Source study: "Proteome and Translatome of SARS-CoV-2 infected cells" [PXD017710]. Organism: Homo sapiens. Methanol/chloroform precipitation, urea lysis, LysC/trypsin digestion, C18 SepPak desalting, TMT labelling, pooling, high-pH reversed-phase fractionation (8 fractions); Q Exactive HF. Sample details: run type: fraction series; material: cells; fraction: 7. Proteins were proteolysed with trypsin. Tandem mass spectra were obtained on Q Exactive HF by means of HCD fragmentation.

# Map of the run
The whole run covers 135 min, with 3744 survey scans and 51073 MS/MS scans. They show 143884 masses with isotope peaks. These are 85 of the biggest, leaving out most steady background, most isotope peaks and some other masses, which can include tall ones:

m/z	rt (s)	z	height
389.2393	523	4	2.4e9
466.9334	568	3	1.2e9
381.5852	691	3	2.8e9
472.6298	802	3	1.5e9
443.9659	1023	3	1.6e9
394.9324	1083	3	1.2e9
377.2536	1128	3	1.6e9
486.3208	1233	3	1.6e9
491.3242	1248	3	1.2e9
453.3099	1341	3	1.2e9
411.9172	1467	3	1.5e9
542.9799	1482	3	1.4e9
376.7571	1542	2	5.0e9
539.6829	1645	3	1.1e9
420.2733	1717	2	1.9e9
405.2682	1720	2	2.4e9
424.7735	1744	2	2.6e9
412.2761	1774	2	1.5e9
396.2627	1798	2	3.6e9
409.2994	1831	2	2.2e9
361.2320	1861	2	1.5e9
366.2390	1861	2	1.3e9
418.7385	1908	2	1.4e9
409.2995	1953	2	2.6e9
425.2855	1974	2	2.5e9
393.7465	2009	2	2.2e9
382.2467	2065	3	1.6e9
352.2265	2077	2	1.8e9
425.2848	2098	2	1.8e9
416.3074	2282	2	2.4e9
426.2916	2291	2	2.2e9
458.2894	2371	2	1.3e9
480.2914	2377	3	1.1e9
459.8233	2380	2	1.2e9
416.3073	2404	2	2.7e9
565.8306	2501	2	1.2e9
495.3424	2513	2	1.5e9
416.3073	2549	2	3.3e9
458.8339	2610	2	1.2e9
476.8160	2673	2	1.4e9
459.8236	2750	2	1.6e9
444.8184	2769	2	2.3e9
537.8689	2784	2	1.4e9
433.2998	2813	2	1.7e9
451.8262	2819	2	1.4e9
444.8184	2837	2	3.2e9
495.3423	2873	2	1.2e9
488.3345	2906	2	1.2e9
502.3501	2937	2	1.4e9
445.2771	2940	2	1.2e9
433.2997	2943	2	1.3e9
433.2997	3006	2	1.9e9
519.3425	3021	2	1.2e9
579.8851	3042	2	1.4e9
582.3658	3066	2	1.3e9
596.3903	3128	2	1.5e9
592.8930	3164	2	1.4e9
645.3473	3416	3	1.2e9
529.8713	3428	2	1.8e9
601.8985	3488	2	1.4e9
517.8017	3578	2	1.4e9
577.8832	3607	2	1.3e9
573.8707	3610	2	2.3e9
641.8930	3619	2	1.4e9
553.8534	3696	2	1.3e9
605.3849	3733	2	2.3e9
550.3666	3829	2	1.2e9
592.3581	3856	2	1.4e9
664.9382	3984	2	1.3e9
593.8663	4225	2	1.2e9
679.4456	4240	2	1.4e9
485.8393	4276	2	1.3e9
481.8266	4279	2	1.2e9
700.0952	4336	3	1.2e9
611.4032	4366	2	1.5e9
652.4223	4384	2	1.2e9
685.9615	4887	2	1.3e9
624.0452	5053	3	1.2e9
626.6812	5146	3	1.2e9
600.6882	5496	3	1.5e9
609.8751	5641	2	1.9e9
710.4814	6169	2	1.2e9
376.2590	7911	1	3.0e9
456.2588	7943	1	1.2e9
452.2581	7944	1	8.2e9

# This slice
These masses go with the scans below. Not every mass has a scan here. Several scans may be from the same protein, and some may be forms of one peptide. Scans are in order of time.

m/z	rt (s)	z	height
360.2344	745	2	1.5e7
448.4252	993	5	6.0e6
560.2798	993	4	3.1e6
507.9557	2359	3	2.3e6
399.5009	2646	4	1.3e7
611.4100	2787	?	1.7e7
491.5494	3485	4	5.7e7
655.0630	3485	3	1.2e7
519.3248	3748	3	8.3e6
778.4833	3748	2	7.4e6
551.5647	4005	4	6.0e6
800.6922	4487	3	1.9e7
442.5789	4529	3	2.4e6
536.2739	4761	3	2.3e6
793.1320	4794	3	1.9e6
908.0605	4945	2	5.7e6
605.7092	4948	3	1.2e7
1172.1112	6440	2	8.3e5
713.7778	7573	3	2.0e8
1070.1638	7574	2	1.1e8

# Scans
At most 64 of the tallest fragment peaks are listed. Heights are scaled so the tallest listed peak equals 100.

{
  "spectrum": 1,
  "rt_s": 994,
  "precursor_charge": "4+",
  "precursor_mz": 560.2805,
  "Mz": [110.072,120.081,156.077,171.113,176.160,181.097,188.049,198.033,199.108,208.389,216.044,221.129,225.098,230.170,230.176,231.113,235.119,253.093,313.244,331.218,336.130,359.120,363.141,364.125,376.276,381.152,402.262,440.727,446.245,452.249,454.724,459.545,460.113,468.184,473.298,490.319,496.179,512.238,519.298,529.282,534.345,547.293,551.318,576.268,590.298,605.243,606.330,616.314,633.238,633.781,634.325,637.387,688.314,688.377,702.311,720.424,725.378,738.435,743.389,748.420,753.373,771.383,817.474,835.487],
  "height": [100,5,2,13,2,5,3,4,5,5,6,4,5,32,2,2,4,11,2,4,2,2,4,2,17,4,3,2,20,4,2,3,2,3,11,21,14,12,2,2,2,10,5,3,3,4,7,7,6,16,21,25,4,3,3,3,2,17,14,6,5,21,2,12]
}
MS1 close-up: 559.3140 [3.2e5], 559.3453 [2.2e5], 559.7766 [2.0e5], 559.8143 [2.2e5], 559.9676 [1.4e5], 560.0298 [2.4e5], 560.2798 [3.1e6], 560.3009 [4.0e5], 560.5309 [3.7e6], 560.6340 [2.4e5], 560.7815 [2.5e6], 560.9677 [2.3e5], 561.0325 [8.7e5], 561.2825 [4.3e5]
Putative peptide: [+229.1629]-TDTSHHDQDHPTFNK[+229.1629]
Certainty: 99%
Protein: Alpha-1-antitrypsin (SERPINA1, P01009)
Matched peaks: [(376.276, "y1"), (490.319, "y2"), (637.387, "y3"), (738.435, "y4"), (835.487, "y5"), (331.218, "b1"), (446.245, "b2"), (547.293, "b3"), (634.325, "b4"), (771.383, "b5"), (454.724, "b6(2+)"), (512.238, "b7(2+)"), (576.268, "b8(2+)"), (633.781, "b9(2+)"), (702.311, "b10(2+)"), (720.424, "y4-18"), (817.474, "y5-18"), (529.282, "b3-18"), (616.314, "b4-18"), (753.373, "b5-18"), (519.298, "a3"), (606.330, "a4"), (743.389, "a5"), (171.113, "internal PT-28"), (181.097, "internal PT-18"), (199.108, "internal PT"), (225.098, "internal SH"), (235.119, "internal HP"), (253.093, "internal HD"), (359.120, "internal DQD"), (381.152, "internal HDQ"), (496.179, "internal HDQD"), (110.072, "H immonium"), (120.081, "F immonium"), (230.170, "intact tag")]

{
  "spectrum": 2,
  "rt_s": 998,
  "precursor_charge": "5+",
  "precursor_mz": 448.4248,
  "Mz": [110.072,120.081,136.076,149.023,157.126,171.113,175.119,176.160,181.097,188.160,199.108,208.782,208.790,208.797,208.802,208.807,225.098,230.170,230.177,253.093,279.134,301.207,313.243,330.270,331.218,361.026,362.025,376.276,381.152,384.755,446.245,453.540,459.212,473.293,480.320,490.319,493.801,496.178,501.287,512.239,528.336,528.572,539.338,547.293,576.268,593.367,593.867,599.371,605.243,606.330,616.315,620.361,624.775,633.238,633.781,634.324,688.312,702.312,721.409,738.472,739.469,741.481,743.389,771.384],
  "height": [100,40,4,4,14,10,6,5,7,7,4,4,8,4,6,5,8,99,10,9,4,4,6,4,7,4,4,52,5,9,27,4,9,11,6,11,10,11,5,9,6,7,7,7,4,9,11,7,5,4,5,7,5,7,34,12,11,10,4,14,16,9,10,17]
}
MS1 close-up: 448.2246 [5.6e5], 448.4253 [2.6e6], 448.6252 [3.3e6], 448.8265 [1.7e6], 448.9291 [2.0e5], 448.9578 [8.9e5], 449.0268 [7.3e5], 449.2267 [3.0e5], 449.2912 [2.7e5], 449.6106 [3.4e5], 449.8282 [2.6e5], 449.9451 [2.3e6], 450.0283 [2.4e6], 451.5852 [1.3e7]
The same neutral mass as scan 1, in a different charge state and at about the same time. Shared peaks include that scan's b4, b5, b7(2+), b8(2+), b9(2+), b10(2+), y1 and y2.
Putative peptide: [+229.1629]-TDTSHHDQDHPTFNK[+229.1629]
Certainty: 99%
Protein: Alpha-1-antitrypsin (SERPINA1, P01009)
Matched peaks: [(376.276, "y1"), (490.319, "y2"), (331.218, "b1"), (446.245, "b2"), (547.293, "b3"), (634.324, "b4"), (771.384, "b5"), (512.239, "b7(2+)"), (576.268, "b8(2+)"), (633.781, "b9(2+)"), (702.312, "b10(2+)"), (473.293, "y2-17"), (620.361, "y3-17"), (721.409, "y4-17"), (616.315, "b4-18"), (624.775, "b9-18(2+)"), (606.330, "a4"), (743.389, "a5"), (171.113, "internal PT-28"), (181.097, "internal PT-18"), (199.108, "internal PT"), (225.098, "internal SH"), (253.093, "internal HD"), (381.152, "internal HDQ"), (496.178, "internal HDQD"), (110.072, "H immonium"), (120.081, "F immonium"), (230.170, "intact tag")]

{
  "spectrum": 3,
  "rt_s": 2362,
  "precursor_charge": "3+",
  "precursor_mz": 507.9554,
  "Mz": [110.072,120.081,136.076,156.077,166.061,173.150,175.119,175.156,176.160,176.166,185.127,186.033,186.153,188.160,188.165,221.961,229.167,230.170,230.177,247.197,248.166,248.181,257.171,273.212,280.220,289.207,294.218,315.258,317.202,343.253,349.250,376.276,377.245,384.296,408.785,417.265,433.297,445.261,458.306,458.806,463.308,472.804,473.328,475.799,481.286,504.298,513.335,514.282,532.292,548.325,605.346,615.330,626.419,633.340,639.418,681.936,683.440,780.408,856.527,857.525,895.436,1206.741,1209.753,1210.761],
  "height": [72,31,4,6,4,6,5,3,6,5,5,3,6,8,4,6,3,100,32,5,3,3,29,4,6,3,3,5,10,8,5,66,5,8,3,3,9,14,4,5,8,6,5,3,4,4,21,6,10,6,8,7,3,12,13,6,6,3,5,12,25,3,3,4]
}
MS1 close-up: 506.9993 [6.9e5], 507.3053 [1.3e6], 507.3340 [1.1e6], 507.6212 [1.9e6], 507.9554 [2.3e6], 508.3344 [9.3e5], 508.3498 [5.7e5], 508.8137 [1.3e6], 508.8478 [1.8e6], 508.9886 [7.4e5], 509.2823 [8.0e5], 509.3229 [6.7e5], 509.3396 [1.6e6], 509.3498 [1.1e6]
Putative peptide: [+229.1629]-SQSTFDIHK[+229.1629] via the M+1 peak
Certainty: 99%
Protein: Chromodomain-helicase-DNA-binding protein 8 (CHD8, Q9HCK8)
Matched peaks: [(376.276, "y1"), (513.335, "y2"), (257.171, "y2(2+)"), (626.419, "y3"), (317.202, "b1"), (445.261, "b2"), (532.292, "b3"), (633.340, "b4"), (780.408, "b5"), (895.436, "b6"), (514.282, "b3-18"), (615.330, "b4-18"), (289.207, "a1"), (417.265, "a2"), (504.298, "a3"), (605.346, "a4"), (110.072, "H immonium"), (120.081, "F immonium"), (230.170, "intact tag")]

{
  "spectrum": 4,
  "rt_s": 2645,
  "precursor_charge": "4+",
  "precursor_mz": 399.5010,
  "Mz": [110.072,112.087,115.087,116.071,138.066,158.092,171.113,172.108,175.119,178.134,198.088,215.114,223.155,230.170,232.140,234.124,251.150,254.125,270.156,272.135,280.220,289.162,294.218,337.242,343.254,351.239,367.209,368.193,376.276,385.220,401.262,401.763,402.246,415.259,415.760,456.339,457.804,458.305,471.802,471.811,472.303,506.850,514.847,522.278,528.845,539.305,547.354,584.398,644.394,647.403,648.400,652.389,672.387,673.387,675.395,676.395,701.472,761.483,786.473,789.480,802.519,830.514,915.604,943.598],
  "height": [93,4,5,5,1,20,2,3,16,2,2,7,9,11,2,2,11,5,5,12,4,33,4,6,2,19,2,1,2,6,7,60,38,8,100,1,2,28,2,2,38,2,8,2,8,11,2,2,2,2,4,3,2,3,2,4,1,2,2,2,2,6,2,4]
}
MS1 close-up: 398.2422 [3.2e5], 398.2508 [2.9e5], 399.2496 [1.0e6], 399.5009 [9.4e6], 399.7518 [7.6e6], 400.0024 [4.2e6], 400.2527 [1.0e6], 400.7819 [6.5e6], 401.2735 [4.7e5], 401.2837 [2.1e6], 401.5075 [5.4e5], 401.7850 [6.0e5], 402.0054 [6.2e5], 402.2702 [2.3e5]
Putative peptide: [+229.1629]-K[+229.1629]NELLHLGGR
Certainty: 99%
Protein: Superkiller complex protein 3 (SKIC3, Q6PGP7)
Matched peaks: [(175.119, "y1"), (232.140, "y2"), (289.162, "y3"), (402.246, "y4"), (539.305, "y5"), (270.156, "y5(2+)"), (652.389, "y6"), (294.218, "b1(2+)"), (701.472, "b2"), (351.239, "b2(2+)"), (830.514, "b3"), (415.760, "b3(2+)"), (943.598, "b4"), (472.303, "b4(2+)"), (528.845, "b5(2+)"), (158.092, "y1-17"), (215.114, "y2-17"), (272.135, "y3-17"), (385.220, "y4-17"), (522.278, "y5-17"), (802.519, "a3"), (915.604, "a4"), (171.113, "internal LG"), (223.155, "internal LH-28"), (251.150, "internal LH"), (110.072, "H immonium"), (112.087, "R-17 immonium"), (230.170, "intact tag")]

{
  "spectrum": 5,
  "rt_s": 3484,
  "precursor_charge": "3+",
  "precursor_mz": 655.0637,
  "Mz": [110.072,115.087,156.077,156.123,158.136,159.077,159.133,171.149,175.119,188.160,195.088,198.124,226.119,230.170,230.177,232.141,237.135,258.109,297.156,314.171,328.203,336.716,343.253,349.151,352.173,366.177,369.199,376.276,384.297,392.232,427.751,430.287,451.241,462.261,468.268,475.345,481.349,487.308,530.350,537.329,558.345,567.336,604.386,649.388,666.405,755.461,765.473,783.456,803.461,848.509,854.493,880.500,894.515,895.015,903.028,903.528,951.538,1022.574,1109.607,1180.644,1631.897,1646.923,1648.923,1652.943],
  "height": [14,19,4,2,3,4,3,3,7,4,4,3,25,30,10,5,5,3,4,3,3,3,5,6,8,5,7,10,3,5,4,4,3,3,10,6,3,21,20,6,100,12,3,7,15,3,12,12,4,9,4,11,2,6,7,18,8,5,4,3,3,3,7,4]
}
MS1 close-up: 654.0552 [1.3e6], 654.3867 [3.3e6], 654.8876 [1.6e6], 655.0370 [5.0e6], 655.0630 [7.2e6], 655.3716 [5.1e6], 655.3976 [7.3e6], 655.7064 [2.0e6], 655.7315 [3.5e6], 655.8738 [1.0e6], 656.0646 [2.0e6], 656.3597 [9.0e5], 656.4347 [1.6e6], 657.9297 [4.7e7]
Putative peptide: [+229.1629]-GK[+229.1629]WERPFEVK[+229.1629]
Certainty: 99%
Protein: Alpha-1-antitrypsin (SERPINA1, P01009)
Matched peaks: [(376.276, "y1"), (475.345, "y2"), (604.386, "y3"), (848.509, "y5"), (558.345, "b5(2+)"), (649.388, "p-17(3+)"), (230.170, "intact tag")]

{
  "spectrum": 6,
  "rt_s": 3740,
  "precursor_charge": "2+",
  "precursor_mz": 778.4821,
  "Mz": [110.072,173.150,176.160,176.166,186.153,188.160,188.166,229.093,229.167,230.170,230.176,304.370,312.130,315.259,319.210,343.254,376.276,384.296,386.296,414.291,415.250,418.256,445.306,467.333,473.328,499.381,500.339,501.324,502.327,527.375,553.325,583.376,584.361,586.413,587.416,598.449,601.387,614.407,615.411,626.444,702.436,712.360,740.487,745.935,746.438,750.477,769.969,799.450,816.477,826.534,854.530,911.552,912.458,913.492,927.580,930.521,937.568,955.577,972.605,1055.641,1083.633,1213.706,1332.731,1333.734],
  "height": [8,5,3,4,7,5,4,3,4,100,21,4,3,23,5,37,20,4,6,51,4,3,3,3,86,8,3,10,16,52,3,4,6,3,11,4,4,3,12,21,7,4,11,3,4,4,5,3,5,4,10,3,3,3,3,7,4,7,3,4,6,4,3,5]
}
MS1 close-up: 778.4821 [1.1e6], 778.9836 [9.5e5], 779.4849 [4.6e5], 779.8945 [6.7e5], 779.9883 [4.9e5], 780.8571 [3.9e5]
Putative peptide: [+229.1629]-LALVNNTQPK[+229.1629]
Certainty: 99%
Protein: Superkiller complex protein 3 (SKIC3, Q6PGP7)
Matched peaks: [(376.276, "y1"), (473.328, "y2"), (601.387, "y3"), (702.436, "y4"), (816.477, "y5"), (930.521, "y6"), (1213.706, "y9"), (343.254, "b1"), (414.291, "b2"), (527.375, "b3"), (626.444, "b4"), (740.487, "b5"), (854.530, "b6"), (955.577, "b7"), (1083.633, "b8"), (583.376, "y3-18"), (584.361, "y3-17"), (799.450, "y5-17"), (913.492, "y6-17"), (937.568, "b7-18"), (315.259, "a1"), (386.296, "a2"), (499.381, "a3"), (598.449, "a4"), (826.534, "a6"), (927.580, "a7"), (1055.641, "a8"), (769.969, "p-17(2+)"), (229.093, "internal NN"), (230.170, "intact tag")]

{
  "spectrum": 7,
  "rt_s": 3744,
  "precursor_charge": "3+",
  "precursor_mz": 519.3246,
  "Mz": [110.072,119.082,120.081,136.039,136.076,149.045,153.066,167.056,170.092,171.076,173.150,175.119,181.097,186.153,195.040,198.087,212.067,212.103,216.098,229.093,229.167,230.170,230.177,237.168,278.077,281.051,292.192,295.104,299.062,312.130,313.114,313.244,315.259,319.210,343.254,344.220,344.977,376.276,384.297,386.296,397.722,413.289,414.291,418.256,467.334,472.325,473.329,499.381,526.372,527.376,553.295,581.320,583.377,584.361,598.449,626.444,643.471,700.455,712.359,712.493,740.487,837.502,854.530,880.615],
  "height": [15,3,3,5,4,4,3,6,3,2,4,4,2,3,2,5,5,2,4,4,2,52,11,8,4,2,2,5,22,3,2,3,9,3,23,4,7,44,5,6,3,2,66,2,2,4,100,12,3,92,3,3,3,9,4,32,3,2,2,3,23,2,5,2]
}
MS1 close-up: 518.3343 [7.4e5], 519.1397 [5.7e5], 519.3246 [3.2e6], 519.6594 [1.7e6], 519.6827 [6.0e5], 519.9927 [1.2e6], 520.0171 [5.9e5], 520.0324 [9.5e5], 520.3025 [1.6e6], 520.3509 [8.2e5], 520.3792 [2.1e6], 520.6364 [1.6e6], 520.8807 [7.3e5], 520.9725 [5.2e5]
The same neutral mass as scan 6, at another charge and at about the same time. Recurring here: scan 6's b1, b2, b3, b4, b5, b6, y1 and y2.
Putative peptide: [+229.1629]-LALVNNTQPK[+229.1629]
Certainty: 99%
Protein: Superkiller complex protein 3 (SKIC3, Q6PGP7)
Matched peaks: [(376.276, "y1"), (473.329, "y2"), (237.168, "y2(2+)"), (343.254, "b1"), (414.291, "b2"), (527.376, "b3"), (626.444, "b4"), (740.487, "b5"), (854.530, "b6"), (583.377, "y3-18"), (584.361, "y3-17"), (837.502, "b6-17"), (315.259, "a1"), (386.296, "a2"), (499.381, "a3"), (598.449, "a4"), (712.493, "a5"), (198.087, "internal NT-18"), (216.098, "internal NT"), (229.093, "internal NN"), (230.170, "intact tag")]

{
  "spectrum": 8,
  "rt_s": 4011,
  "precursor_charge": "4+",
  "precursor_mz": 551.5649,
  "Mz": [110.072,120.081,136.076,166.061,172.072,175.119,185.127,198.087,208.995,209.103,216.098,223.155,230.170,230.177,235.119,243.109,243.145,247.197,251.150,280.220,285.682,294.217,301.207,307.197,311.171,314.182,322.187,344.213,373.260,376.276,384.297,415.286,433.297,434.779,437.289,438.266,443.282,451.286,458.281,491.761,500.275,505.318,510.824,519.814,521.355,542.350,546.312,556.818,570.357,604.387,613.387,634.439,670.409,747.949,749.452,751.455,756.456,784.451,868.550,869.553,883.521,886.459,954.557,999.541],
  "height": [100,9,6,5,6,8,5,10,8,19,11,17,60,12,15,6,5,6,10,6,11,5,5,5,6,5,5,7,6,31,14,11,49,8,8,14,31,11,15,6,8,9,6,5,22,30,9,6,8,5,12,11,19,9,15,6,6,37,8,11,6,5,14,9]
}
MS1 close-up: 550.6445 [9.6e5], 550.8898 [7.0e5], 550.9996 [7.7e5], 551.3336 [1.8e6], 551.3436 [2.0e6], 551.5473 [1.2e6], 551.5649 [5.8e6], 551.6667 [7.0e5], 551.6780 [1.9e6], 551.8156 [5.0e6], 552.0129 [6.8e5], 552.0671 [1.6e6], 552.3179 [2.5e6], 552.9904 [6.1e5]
Putative peptide: [+229.1629]-GGVVAGNVAHILDSNHGK[+229.1629]
Certainty: 99%
Protein: Superkiller complex protein 3 (SKIC3, Q6PGP7)
Matched peaks: [(376.276, "y1"), (433.297, "y2"), (570.357, "y3"), (285.682, "y3(2+)"), (886.459, "y6"), (999.541, "y7"), (500.275, "y7(2+)"), (556.818, "y8(2+)"), (344.213, "b2"), (443.282, "b3"), (542.350, "b4"), (613.387, "b5"), (670.409, "b6"), (784.451, "b7"), (883.521, "b8"), (954.557, "b9"), (546.312, "b10(2+)"), (491.761, "y7-17(2+)"), (415.286, "a3"), (756.456, "a7"), (172.072, "internal GN"), (209.103, "internal AH"), (223.155, "internal HI-28"), (243.109, "internal AGN"), (251.150, "internal HI"), (322.187, "internal AHI"), (110.072, "H immonium"), (230.170, "intact tag")]

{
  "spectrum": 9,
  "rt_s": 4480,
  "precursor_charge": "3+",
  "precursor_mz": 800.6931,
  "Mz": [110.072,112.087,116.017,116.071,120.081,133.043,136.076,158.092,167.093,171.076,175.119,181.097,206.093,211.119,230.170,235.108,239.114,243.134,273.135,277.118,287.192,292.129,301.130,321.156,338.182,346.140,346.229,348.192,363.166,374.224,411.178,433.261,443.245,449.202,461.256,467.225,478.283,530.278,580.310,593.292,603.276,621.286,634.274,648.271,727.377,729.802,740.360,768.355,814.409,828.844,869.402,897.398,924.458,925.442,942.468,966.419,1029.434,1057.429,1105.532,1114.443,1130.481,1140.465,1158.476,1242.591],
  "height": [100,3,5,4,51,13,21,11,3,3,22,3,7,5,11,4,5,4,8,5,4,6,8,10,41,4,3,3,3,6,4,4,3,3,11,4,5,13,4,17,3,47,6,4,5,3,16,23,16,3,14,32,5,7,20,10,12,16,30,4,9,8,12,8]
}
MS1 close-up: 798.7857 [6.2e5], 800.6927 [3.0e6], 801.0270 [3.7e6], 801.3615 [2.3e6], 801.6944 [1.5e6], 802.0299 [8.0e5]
Putative peptide: [+229.1629]-GSSC[+57.0215]FEC[+57.0215]THYQSFLEYR
Certainty: 99%
Protein: Catechol O-methyltransferase (COMT, P21964)
Matched peaks: [(175.119, "y1"), (338.182, "y2"), (467.225, "y3"), (580.310, "y4"), (727.377, "y5"), (814.409, "y6"), (942.468, "y7"), (1105.532, "y8"), (1242.591, "y9"), (287.192, "b1"), (374.224, "b2"), (461.256, "b3"), (621.286, "b4"), (768.355, "b5"), (897.398, "b6"), (1057.429, "b7"), (1158.476, "b8"), (648.271, "b9(2+)"), (729.802, "b10(2+)"), (158.092, "y1-17"), (321.156, "y2-17"), (924.458, "y7-18"), (925.442, "y7-17"), (443.245, "b3-18"), (603.276, "b4-18"), (1140.465, "b8-18"), (346.229, "a2"), (433.261, "a3"), (593.292, "a4"), (740.360, "a5"), (869.402, "a6"), (1029.434, "a7"), (1130.481, "a8"), (211.119, "internal TH-28"), (235.108, "internal SF"), (239.114, "internal TH"), (243.134, "internal LE"), (273.135, "internal HY-28"), (277.118, "internal FE"), (292.129, "internal YQ"), (301.130, "internal HY"), (348.192, "internal SFL"), (363.166, "internal QSF"), (110.072, "H immonium"), (112.087, "R-17 immonium"), (120.081, "F immonium"), (133.043, "C(cam) immonium"), (136.076, "Y immonium"), (230.170, "intact tag")]

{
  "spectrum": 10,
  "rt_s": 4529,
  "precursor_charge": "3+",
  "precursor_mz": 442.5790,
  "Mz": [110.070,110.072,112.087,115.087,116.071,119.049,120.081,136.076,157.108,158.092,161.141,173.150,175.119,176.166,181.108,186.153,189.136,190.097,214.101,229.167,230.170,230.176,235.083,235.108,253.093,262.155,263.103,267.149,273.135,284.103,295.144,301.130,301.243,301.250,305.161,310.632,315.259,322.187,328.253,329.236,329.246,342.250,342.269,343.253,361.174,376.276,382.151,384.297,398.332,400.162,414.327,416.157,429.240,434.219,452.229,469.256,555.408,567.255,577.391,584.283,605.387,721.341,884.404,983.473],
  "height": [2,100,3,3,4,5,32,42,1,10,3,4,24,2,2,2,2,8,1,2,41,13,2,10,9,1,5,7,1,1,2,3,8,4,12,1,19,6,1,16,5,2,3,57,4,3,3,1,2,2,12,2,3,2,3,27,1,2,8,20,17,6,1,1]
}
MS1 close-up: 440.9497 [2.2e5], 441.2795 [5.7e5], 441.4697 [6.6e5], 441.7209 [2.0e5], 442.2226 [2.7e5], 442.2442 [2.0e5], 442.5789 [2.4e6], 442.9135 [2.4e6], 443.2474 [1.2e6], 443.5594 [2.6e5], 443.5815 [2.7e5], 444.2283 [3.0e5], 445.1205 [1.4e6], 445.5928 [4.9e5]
Putative peptide: [+229.1629]-LVYHDFFR
Certainty: 99%
Protein: Elongator complex protein 5 (ELP5, Q8TE02)
Matched peaks: [(175.119, "y1"), (322.187, "y2"), (469.256, "y3"), (584.283, "y4"), (721.341, "y5"), (361.174, "y5(2+)"), (884.404, "y6"), (983.473, "y7"), (343.253, "b1"), (605.387, "b3"), (429.240, "b5(2+)"), (157.108, "y1-18"), (158.092, "y1-17"), (305.161, "y2-17"), (452.229, "y3-17"), (567.255, "y4-17"), (315.259, "a1"), (414.327, "a2"), (577.391, "a3"), (235.108, "internal DF-28"), (253.093, "internal HD"), (263.103, "internal DF"), (267.149, "internal FF-28"), (273.135, "internal YH-28"), (295.144, "internal FF"), (301.130, "internal YH"), (400.162, "internal HDF"), (416.157, "internal YHD"), (110.072, "H immonium"), (112.087, "R-17 immonium"), (120.081, "F immonium"), (136.076, "Y immonium"), (230.170, "intact tag")]

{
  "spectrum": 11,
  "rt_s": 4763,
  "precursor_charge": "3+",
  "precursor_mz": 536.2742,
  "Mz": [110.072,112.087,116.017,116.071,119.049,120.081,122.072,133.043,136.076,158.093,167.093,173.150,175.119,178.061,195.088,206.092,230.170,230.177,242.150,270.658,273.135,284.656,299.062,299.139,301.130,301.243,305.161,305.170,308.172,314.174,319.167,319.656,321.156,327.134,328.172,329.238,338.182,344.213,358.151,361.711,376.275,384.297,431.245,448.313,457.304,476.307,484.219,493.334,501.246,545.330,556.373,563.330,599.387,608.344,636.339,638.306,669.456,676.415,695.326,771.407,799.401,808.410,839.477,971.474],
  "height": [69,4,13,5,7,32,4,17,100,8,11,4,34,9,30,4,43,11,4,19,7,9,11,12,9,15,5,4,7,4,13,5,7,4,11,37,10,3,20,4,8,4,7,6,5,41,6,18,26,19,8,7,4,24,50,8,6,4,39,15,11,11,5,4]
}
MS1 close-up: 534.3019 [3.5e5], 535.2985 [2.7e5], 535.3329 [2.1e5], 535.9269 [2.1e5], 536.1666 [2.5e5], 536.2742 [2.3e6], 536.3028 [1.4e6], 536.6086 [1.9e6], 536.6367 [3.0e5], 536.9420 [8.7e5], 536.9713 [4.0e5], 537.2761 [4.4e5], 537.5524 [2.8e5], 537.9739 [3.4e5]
Putative peptide: [+229.1629]-VFC[+57.0215]YLGHYYR
Certainty: 99%
Protein: Superkiller complex protein 3 (SKIC3, Q6PGP7)
Matched peaks: [(175.119, "y1"), (338.182, "y2"), (501.246, "y3"), (638.306, "y4"), (319.656, "y4(2+)"), (695.326, "y5"), (808.410, "y6"), (971.474, "y7"), (329.238, "b1"), (476.307, "b2"), (636.339, "b3"), (799.401, "b4"), (158.093, "y1-17"), (321.156, "y2-17"), (484.219, "y3-17"), (301.243, "a1"), (448.313, "a2"), (608.344, "a3"), (771.407, "a4"), (167.093, "internal GH-28"), (195.088, "internal GH"), (273.135, "internal HY-28"), (299.139, "internal YY-28"), (301.130, "internal HY"), (308.172, "internal LGH"), (327.134, "internal YY"), (358.151, "internal GHY"), (110.072, "H immonium"), (112.087, "R-17 immonium"), (120.081, "F immonium"), (133.043, "C(cam) immonium"), (136.076, "Y immonium"), (230.170, "intact tag")]

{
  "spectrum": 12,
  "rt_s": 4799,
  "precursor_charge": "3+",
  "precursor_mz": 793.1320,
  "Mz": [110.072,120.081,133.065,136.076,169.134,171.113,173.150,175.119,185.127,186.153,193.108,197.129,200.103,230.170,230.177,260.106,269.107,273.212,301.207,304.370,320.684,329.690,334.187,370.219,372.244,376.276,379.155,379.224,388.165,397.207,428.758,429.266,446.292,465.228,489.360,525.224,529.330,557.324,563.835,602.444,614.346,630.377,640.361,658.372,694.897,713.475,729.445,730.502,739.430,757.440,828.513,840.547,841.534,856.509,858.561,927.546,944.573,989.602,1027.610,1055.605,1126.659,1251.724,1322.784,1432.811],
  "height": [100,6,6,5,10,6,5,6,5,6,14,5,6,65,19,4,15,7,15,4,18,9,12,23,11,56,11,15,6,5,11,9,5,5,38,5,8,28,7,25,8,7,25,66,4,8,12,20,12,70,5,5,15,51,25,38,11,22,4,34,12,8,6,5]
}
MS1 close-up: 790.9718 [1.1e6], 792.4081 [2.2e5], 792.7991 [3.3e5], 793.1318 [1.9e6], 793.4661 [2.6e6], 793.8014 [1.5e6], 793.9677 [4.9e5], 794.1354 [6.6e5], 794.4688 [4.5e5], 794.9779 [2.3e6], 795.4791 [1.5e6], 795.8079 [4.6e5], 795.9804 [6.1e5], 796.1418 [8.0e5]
Putative peptide: [+229.1629]-AAGQTVVAQPVHMQQLLK[+229.1629]
Certainty: 99%
Protein: E1A-binding protein p400 (EP400, Q96L91)
Matched peaks: [(376.276, "y1"), (489.360, "y2"), (602.444, "y3"), (730.502, "y4"), (858.561, "y5"), (989.602, "y6"), (1126.659, "y7"), (563.835, "y7(2+)"), (1322.784, "y9"), (301.207, "b1"), (372.244, "b2"), (429.266, "b3"), (557.324, "b4"), (658.372, "b5"), (757.440, "b6"), (856.509, "b7"), (927.546, "b8"), (1055.605, "b9"), (1251.724, "b11"), (694.897, "b12(2+)"), (713.475, "y4-17"), (841.534, "y5-17"), (640.361, "b5-18"), (739.430, "b6-18"), (273.212, "a1"), (529.330, "a4"), (630.377, "a5"), (729.445, "a6"), (828.513, "a7"), (1027.610, "a9"), (169.134, "internal PV-28"), (171.113, "internal VA"), (197.129, "internal PV"), (200.103, "internal AQ"), (260.106, "internal MQ"), (269.107, "internal HM"), (334.187, "internal PVH"), (388.165, "internal MQQ"), (465.228, "internal PVHM"), (525.224, "internal HMQQ"), (110.072, "H immonium"), (230.170, "intact tag")]

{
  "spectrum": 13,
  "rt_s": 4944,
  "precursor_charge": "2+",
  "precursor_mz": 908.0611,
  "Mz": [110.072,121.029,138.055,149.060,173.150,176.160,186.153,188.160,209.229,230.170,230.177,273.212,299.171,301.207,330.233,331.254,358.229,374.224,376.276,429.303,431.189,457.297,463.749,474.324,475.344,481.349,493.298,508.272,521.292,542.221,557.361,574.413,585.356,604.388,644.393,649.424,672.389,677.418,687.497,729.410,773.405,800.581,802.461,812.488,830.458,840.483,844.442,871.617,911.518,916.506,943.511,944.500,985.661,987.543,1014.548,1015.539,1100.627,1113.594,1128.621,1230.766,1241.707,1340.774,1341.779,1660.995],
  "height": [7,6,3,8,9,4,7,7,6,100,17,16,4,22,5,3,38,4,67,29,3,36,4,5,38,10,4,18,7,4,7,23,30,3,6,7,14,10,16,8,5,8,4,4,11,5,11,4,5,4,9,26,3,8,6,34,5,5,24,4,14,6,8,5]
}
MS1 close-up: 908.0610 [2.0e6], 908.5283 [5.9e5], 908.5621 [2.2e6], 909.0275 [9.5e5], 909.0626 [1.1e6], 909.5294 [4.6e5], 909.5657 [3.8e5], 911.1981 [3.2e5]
Putative peptide: [+229.1629]-AGVQSGTNALLVVK[+229.1629]
Certainty: 99%
Protein: RNA polymerase II-associated factor 1 homolog (PAF1, Q8N7H5)
Matched peaks: [(376.276, "y1"), (475.344, "y2"), (574.413, "y3"), (687.497, "y4"), (800.581, "y5"), (871.617, "y6"), (985.661, "y7"), (1230.766, "y10"), (301.207, "b1"), (358.229, "b2"), (457.297, "b3"), (585.356, "b4"), (672.389, "b5"), (729.410, "b6"), (830.458, "b7"), (944.500, "b8"), (1015.539, "b9"), (1128.621, "b10"), (1241.707, "b11"), (1340.774, "b12"), (273.212, "a1"), (330.233, "a2"), (429.303, "a3"), (557.361, "a4"), (644.393, "a5"), (802.461, "a7"), (916.506, "a8"), (987.543, "a9"), (1100.627, "a10"), (299.171, "internal NAL"), (230.170, "intact tag"), (1341.779, "b12 13C")]

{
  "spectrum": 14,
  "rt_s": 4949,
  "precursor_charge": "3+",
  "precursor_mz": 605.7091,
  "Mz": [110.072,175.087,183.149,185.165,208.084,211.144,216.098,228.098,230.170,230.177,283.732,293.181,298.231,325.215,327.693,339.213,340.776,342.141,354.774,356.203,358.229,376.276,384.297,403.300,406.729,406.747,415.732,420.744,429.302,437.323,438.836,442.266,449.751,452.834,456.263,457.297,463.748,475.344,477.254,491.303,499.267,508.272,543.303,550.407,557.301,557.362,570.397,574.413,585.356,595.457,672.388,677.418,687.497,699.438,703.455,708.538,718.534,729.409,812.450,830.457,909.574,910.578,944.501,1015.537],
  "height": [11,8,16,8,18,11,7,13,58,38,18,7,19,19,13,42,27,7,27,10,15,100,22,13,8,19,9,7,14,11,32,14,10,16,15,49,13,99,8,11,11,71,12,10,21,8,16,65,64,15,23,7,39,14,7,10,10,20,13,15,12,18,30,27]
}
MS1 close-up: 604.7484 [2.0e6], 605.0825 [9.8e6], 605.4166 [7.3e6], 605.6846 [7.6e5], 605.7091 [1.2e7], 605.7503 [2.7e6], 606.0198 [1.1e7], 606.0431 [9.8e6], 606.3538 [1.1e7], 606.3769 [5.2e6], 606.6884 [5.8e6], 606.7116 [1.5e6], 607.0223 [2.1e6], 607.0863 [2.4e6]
The same neutral mass as scan 13, at another charge and at about the same time. The peaks in common include that scan's b6, b7, b8, b9, y1, y2, y3 and y4.
Putative peptide: [+229.1629]-AGVQSGTNALLVVK[+229.1629]
Certainty: 99%
Protein: RNA polymerase II-associated factor 1 homolog (PAF1, Q8N7H5)
Matched peaks: [(376.276, "y1"), (475.344, "y2"), (574.413, "y3"), (687.497, "y4"), (358.229, "b2"), (457.297, "b3"), (585.356, "b4"), (672.388, "b5"), (729.409, "b6"), (830.457, "b7"), (944.501, "b8"), (1015.537, "b9"), (812.450, "b7-18"), (429.302, "a3"), (557.362, "a4"), (216.098, "internal QS"), (230.170, "intact tag")]

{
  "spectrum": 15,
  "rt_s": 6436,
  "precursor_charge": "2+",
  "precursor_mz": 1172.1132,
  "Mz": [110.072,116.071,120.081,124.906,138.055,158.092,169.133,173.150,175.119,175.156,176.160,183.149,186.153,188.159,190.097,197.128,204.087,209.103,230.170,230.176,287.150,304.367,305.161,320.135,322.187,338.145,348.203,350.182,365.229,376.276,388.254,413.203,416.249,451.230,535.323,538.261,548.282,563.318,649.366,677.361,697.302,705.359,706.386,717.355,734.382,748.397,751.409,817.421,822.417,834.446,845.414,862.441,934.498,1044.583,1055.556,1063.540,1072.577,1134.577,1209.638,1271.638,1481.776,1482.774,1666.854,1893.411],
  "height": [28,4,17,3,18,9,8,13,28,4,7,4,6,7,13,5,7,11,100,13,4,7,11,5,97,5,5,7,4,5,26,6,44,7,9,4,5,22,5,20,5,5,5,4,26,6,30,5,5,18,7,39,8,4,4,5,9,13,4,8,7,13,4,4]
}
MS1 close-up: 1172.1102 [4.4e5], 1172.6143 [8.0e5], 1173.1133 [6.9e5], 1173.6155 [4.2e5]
Putative peptide: [+229.1629]-WFNGQPIHAELSPVTDFR
Certainty: 99%
Protein: Splicing factor U2AF 35 kDa subunit (U2AF1, Q01081)
Matched peaks: [(175.119, "y1"), (322.187, "y2"), (538.261, "y4"), (934.498, "y8"), (1063.540, "y9"), (1134.577, "y10"), (1271.638, "y11"), (1481.776, "y13"), (1666.854, "y15"), (416.249, "b1"), (563.318, "b2"), (677.361, "b3"), (734.382, "b4"), (862.441, "b5"), (1072.577, "b7"), (1209.638, "b8"), (705.359, "b10(2+)"), (158.092, "y1-17"), (305.161, "y2-17"), (717.355, "b4-17"), (845.414, "b5-17"), (1055.556, "b7-17"), (388.254, "a1"), (535.323, "a2"), (649.366, "a3"), (706.386, "a4"), (834.446, "a5"), (1044.583, "a7"), (169.133, "internal PV-28"), (197.128, "internal PV"), (209.103, "internal HA"), (320.135, "internal HAE-18"), (338.145, "internal HAE"), (348.203, "internal PIH"), (413.203, "internal PVTD"), (451.230, "internal IHAE"), (548.282, "internal PIHAE"), (110.072, "H immonium"), (120.081, "F immonium"), (230.170, "intact tag")]

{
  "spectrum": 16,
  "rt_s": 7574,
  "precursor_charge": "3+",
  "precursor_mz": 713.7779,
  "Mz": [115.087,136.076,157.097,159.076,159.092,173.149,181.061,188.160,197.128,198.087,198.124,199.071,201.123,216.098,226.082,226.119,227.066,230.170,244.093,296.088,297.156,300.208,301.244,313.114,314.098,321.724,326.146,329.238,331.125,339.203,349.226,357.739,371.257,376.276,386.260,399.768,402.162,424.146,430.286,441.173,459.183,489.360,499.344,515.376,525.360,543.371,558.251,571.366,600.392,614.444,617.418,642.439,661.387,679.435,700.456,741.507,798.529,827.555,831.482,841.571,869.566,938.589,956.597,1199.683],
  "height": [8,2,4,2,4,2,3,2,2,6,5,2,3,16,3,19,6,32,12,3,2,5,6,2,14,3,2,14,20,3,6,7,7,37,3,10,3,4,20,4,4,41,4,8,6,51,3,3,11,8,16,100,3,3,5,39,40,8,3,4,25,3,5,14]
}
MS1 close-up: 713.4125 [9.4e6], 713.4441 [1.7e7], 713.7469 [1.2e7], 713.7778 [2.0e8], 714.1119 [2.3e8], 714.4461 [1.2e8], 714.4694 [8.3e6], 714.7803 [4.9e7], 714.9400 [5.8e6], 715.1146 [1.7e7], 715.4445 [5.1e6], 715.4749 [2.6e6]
Putative peptide: [+229.1629]-VTLVVGASQDIIPQLK[+229.1629]
Certainty: 99%
Protein: Catechol O-methyltransferase (COMT, P21964)
Matched peaks: [(376.276, "y1"), (489.360, "y2"), (617.418, "y3"), (357.739, "y4(2+)"), (827.555, "y5"), (329.238, "b1"), (430.286, "b2"), (543.371, "b3"), (642.439, "b4"), (741.507, "b5"), (798.529, "b6"), (869.566, "b7"), (956.597, "b8"), (1199.683, "b10"), (600.392, "y3-17"), (349.226, "y4-17(2+)"), (525.360, "b3-18"), (938.589, "b8-18"), (301.244, "a1"), (515.376, "a3"), (614.444, "a4"), (841.571, "a7"), (157.097, "internal VG"), (159.076, "internal AS"), (198.087, "internal SQ-18"), (198.124, "internal PQ-28"), (216.098, "internal SQ"), (226.119, "internal PQ"), (244.093, "internal QD"), (313.114, "internal SQD-18"), (331.125, "internal SQD"), (339.203, "internal IPQ"), (402.162, "internal ASQD"), (230.170, "intact tag")]

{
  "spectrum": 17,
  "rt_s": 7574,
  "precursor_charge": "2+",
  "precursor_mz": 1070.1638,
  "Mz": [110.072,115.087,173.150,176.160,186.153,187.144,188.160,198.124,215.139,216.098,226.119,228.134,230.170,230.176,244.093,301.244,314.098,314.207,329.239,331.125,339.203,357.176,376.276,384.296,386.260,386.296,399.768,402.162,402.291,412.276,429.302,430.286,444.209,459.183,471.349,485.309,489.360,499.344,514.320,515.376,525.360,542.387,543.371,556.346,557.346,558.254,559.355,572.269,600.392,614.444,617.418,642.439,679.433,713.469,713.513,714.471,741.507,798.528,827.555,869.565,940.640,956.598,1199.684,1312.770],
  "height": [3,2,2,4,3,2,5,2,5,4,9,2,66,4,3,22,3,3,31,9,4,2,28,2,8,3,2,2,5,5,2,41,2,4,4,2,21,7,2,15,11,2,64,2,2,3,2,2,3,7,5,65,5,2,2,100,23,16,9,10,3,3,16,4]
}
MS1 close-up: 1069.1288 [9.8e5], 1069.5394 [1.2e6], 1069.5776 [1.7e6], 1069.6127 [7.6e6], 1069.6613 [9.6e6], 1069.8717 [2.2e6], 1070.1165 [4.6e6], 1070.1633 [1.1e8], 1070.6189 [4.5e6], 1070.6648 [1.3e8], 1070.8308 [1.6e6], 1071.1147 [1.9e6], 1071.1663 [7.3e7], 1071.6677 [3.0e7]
Same neutral mass as scan 16, at another charge and at about the same time. Recurring here: that scan's b6, b7, b8, b10, y1, y2, y3 and y5.
Putative peptide: [+229.1629]-VTLVVGASQDIIPQLK[+229.1629]
Certainty: 99%
Protein: Catechol O-methyltransferase (COMT, P21964)
Matched peaks: [(376.276, "y1"), (489.360, "y2"), (617.418, "y3"), (714.471, "y4"), (827.555, "y5"), (940.640, "y6"), (329.239, "b1"), (430.286, "b2"), (543.371, "b3"), (642.439, "b4"), (741.507, "b5"), (798.528, "b6"), (869.565, "b7"), (956.598, "b8"), (1199.684, "b10"), (1312.770, "b11"), (471.349, "y2-18"), (600.392, "y3-17"), (412.276, "b2-18"), (525.360, "b3-18"), (301.244, "a1"), (402.291, "a2"), (515.376, "a3"), (614.444, "a4"), (713.513, "a5"), (187.144, "internal TL-28"), (198.124, "internal PQ-28"), (215.139, "internal TL"), (216.098, "internal SQ"), (226.119, "internal PQ"), (228.134, "internal VGA"), (244.093, "internal QD"), (314.207, "internal TLV"), (331.125, "internal SQD"), (339.203, "internal IPQ"), (357.176, "internal QDI"), (402.162, "internal ASQD"), (444.209, "internal SQDI"), (230.170, "intact tag")]

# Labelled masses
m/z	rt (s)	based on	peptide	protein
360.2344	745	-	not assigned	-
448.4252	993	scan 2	[+229.1629]-TDTSHHDQDHPTFNK[+229.1629]	SERPINA1
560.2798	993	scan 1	[+229.1629]-TDTSHHDQDHPTFNK[+229.1629]	SERPINA1
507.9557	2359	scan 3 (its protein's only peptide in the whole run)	[+229.1629]-SQSTFDIHK[+229.1629] via the M+1 peak	CHD8 (rests on one peptide)
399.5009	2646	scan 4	[+229.1629]-K[+229.1629]NELLHLGGR	SKIC3
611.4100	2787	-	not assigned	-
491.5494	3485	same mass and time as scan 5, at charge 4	[+229.1629]-GK[+229.1629]WERPFEVK[+229.1629]	SERPINA1
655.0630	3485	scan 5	[+229.1629]-GK[+229.1629]WERPFEVK[+229.1629]	SERPINA1
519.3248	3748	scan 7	[+229.1629]-LALVNNTQPK[+229.1629]	SKIC3
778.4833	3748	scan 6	[+229.1629]-LALVNNTQPK[+229.1629]	SKIC3
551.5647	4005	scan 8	[+229.1629]-GGVVAGNVAHILDSNHGK[+229.1629]	SKIC3
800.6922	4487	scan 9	[+229.1629]-GSSC[+57.0215]FEC[+57.0215]THYQSFLEYR	COMT
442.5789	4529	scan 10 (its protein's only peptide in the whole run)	[+229.1629]-LVYHDFFR	ELP5 (rests on one peptide)
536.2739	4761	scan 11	[+229.1629]-VFC[+57.0215]YLGHYYR	SKIC3
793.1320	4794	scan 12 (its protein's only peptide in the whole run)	[+229.1629]-AAGQTVVAQPVHMQQLLK[+229.1629]	EP400 (rests on one peptide)
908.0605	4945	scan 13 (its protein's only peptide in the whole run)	[+229.1629]-AGVQSGTNALLVVK[+229.1629]	PAF1 (rests on one peptide)
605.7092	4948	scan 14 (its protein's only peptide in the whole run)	[+229.1629]-AGVQSGTNALLVVK[+229.1629]	PAF1 (rests on one peptide)
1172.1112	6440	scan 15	[+229.1629]-WFNGQPIHAELSPVTDFR	U2AF1
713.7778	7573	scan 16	[+229.1629]-VTLVVGASQDIIPQLK[+229.1629]	COMT
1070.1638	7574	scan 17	[+229.1629]-VTLVVGASQDIIPQLK[+229.1629]	COMT

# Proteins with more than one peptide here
- Scans 1, 2 and 5: 2 peptides of Alpha-1-antitrypsin (SERPINA1, P01009). These scans cover residues 35-49 and 216-225 of its 418 residues.
- Scans 4, 6, 7, 8 and 11: 4 peptides of Superkiller complex protein 3 (SKIC3, Q6PGP7). These scans cover residues 495-504, 755-764, 1213-1230 and 1286-1295 of its 1564 residues.
- Scans 9, 16 and 17: 2 peptides of Catechol O-methyltransferase (COMT, P21964). These scans cover residues 162-177 and 235-251 of its 271 residues.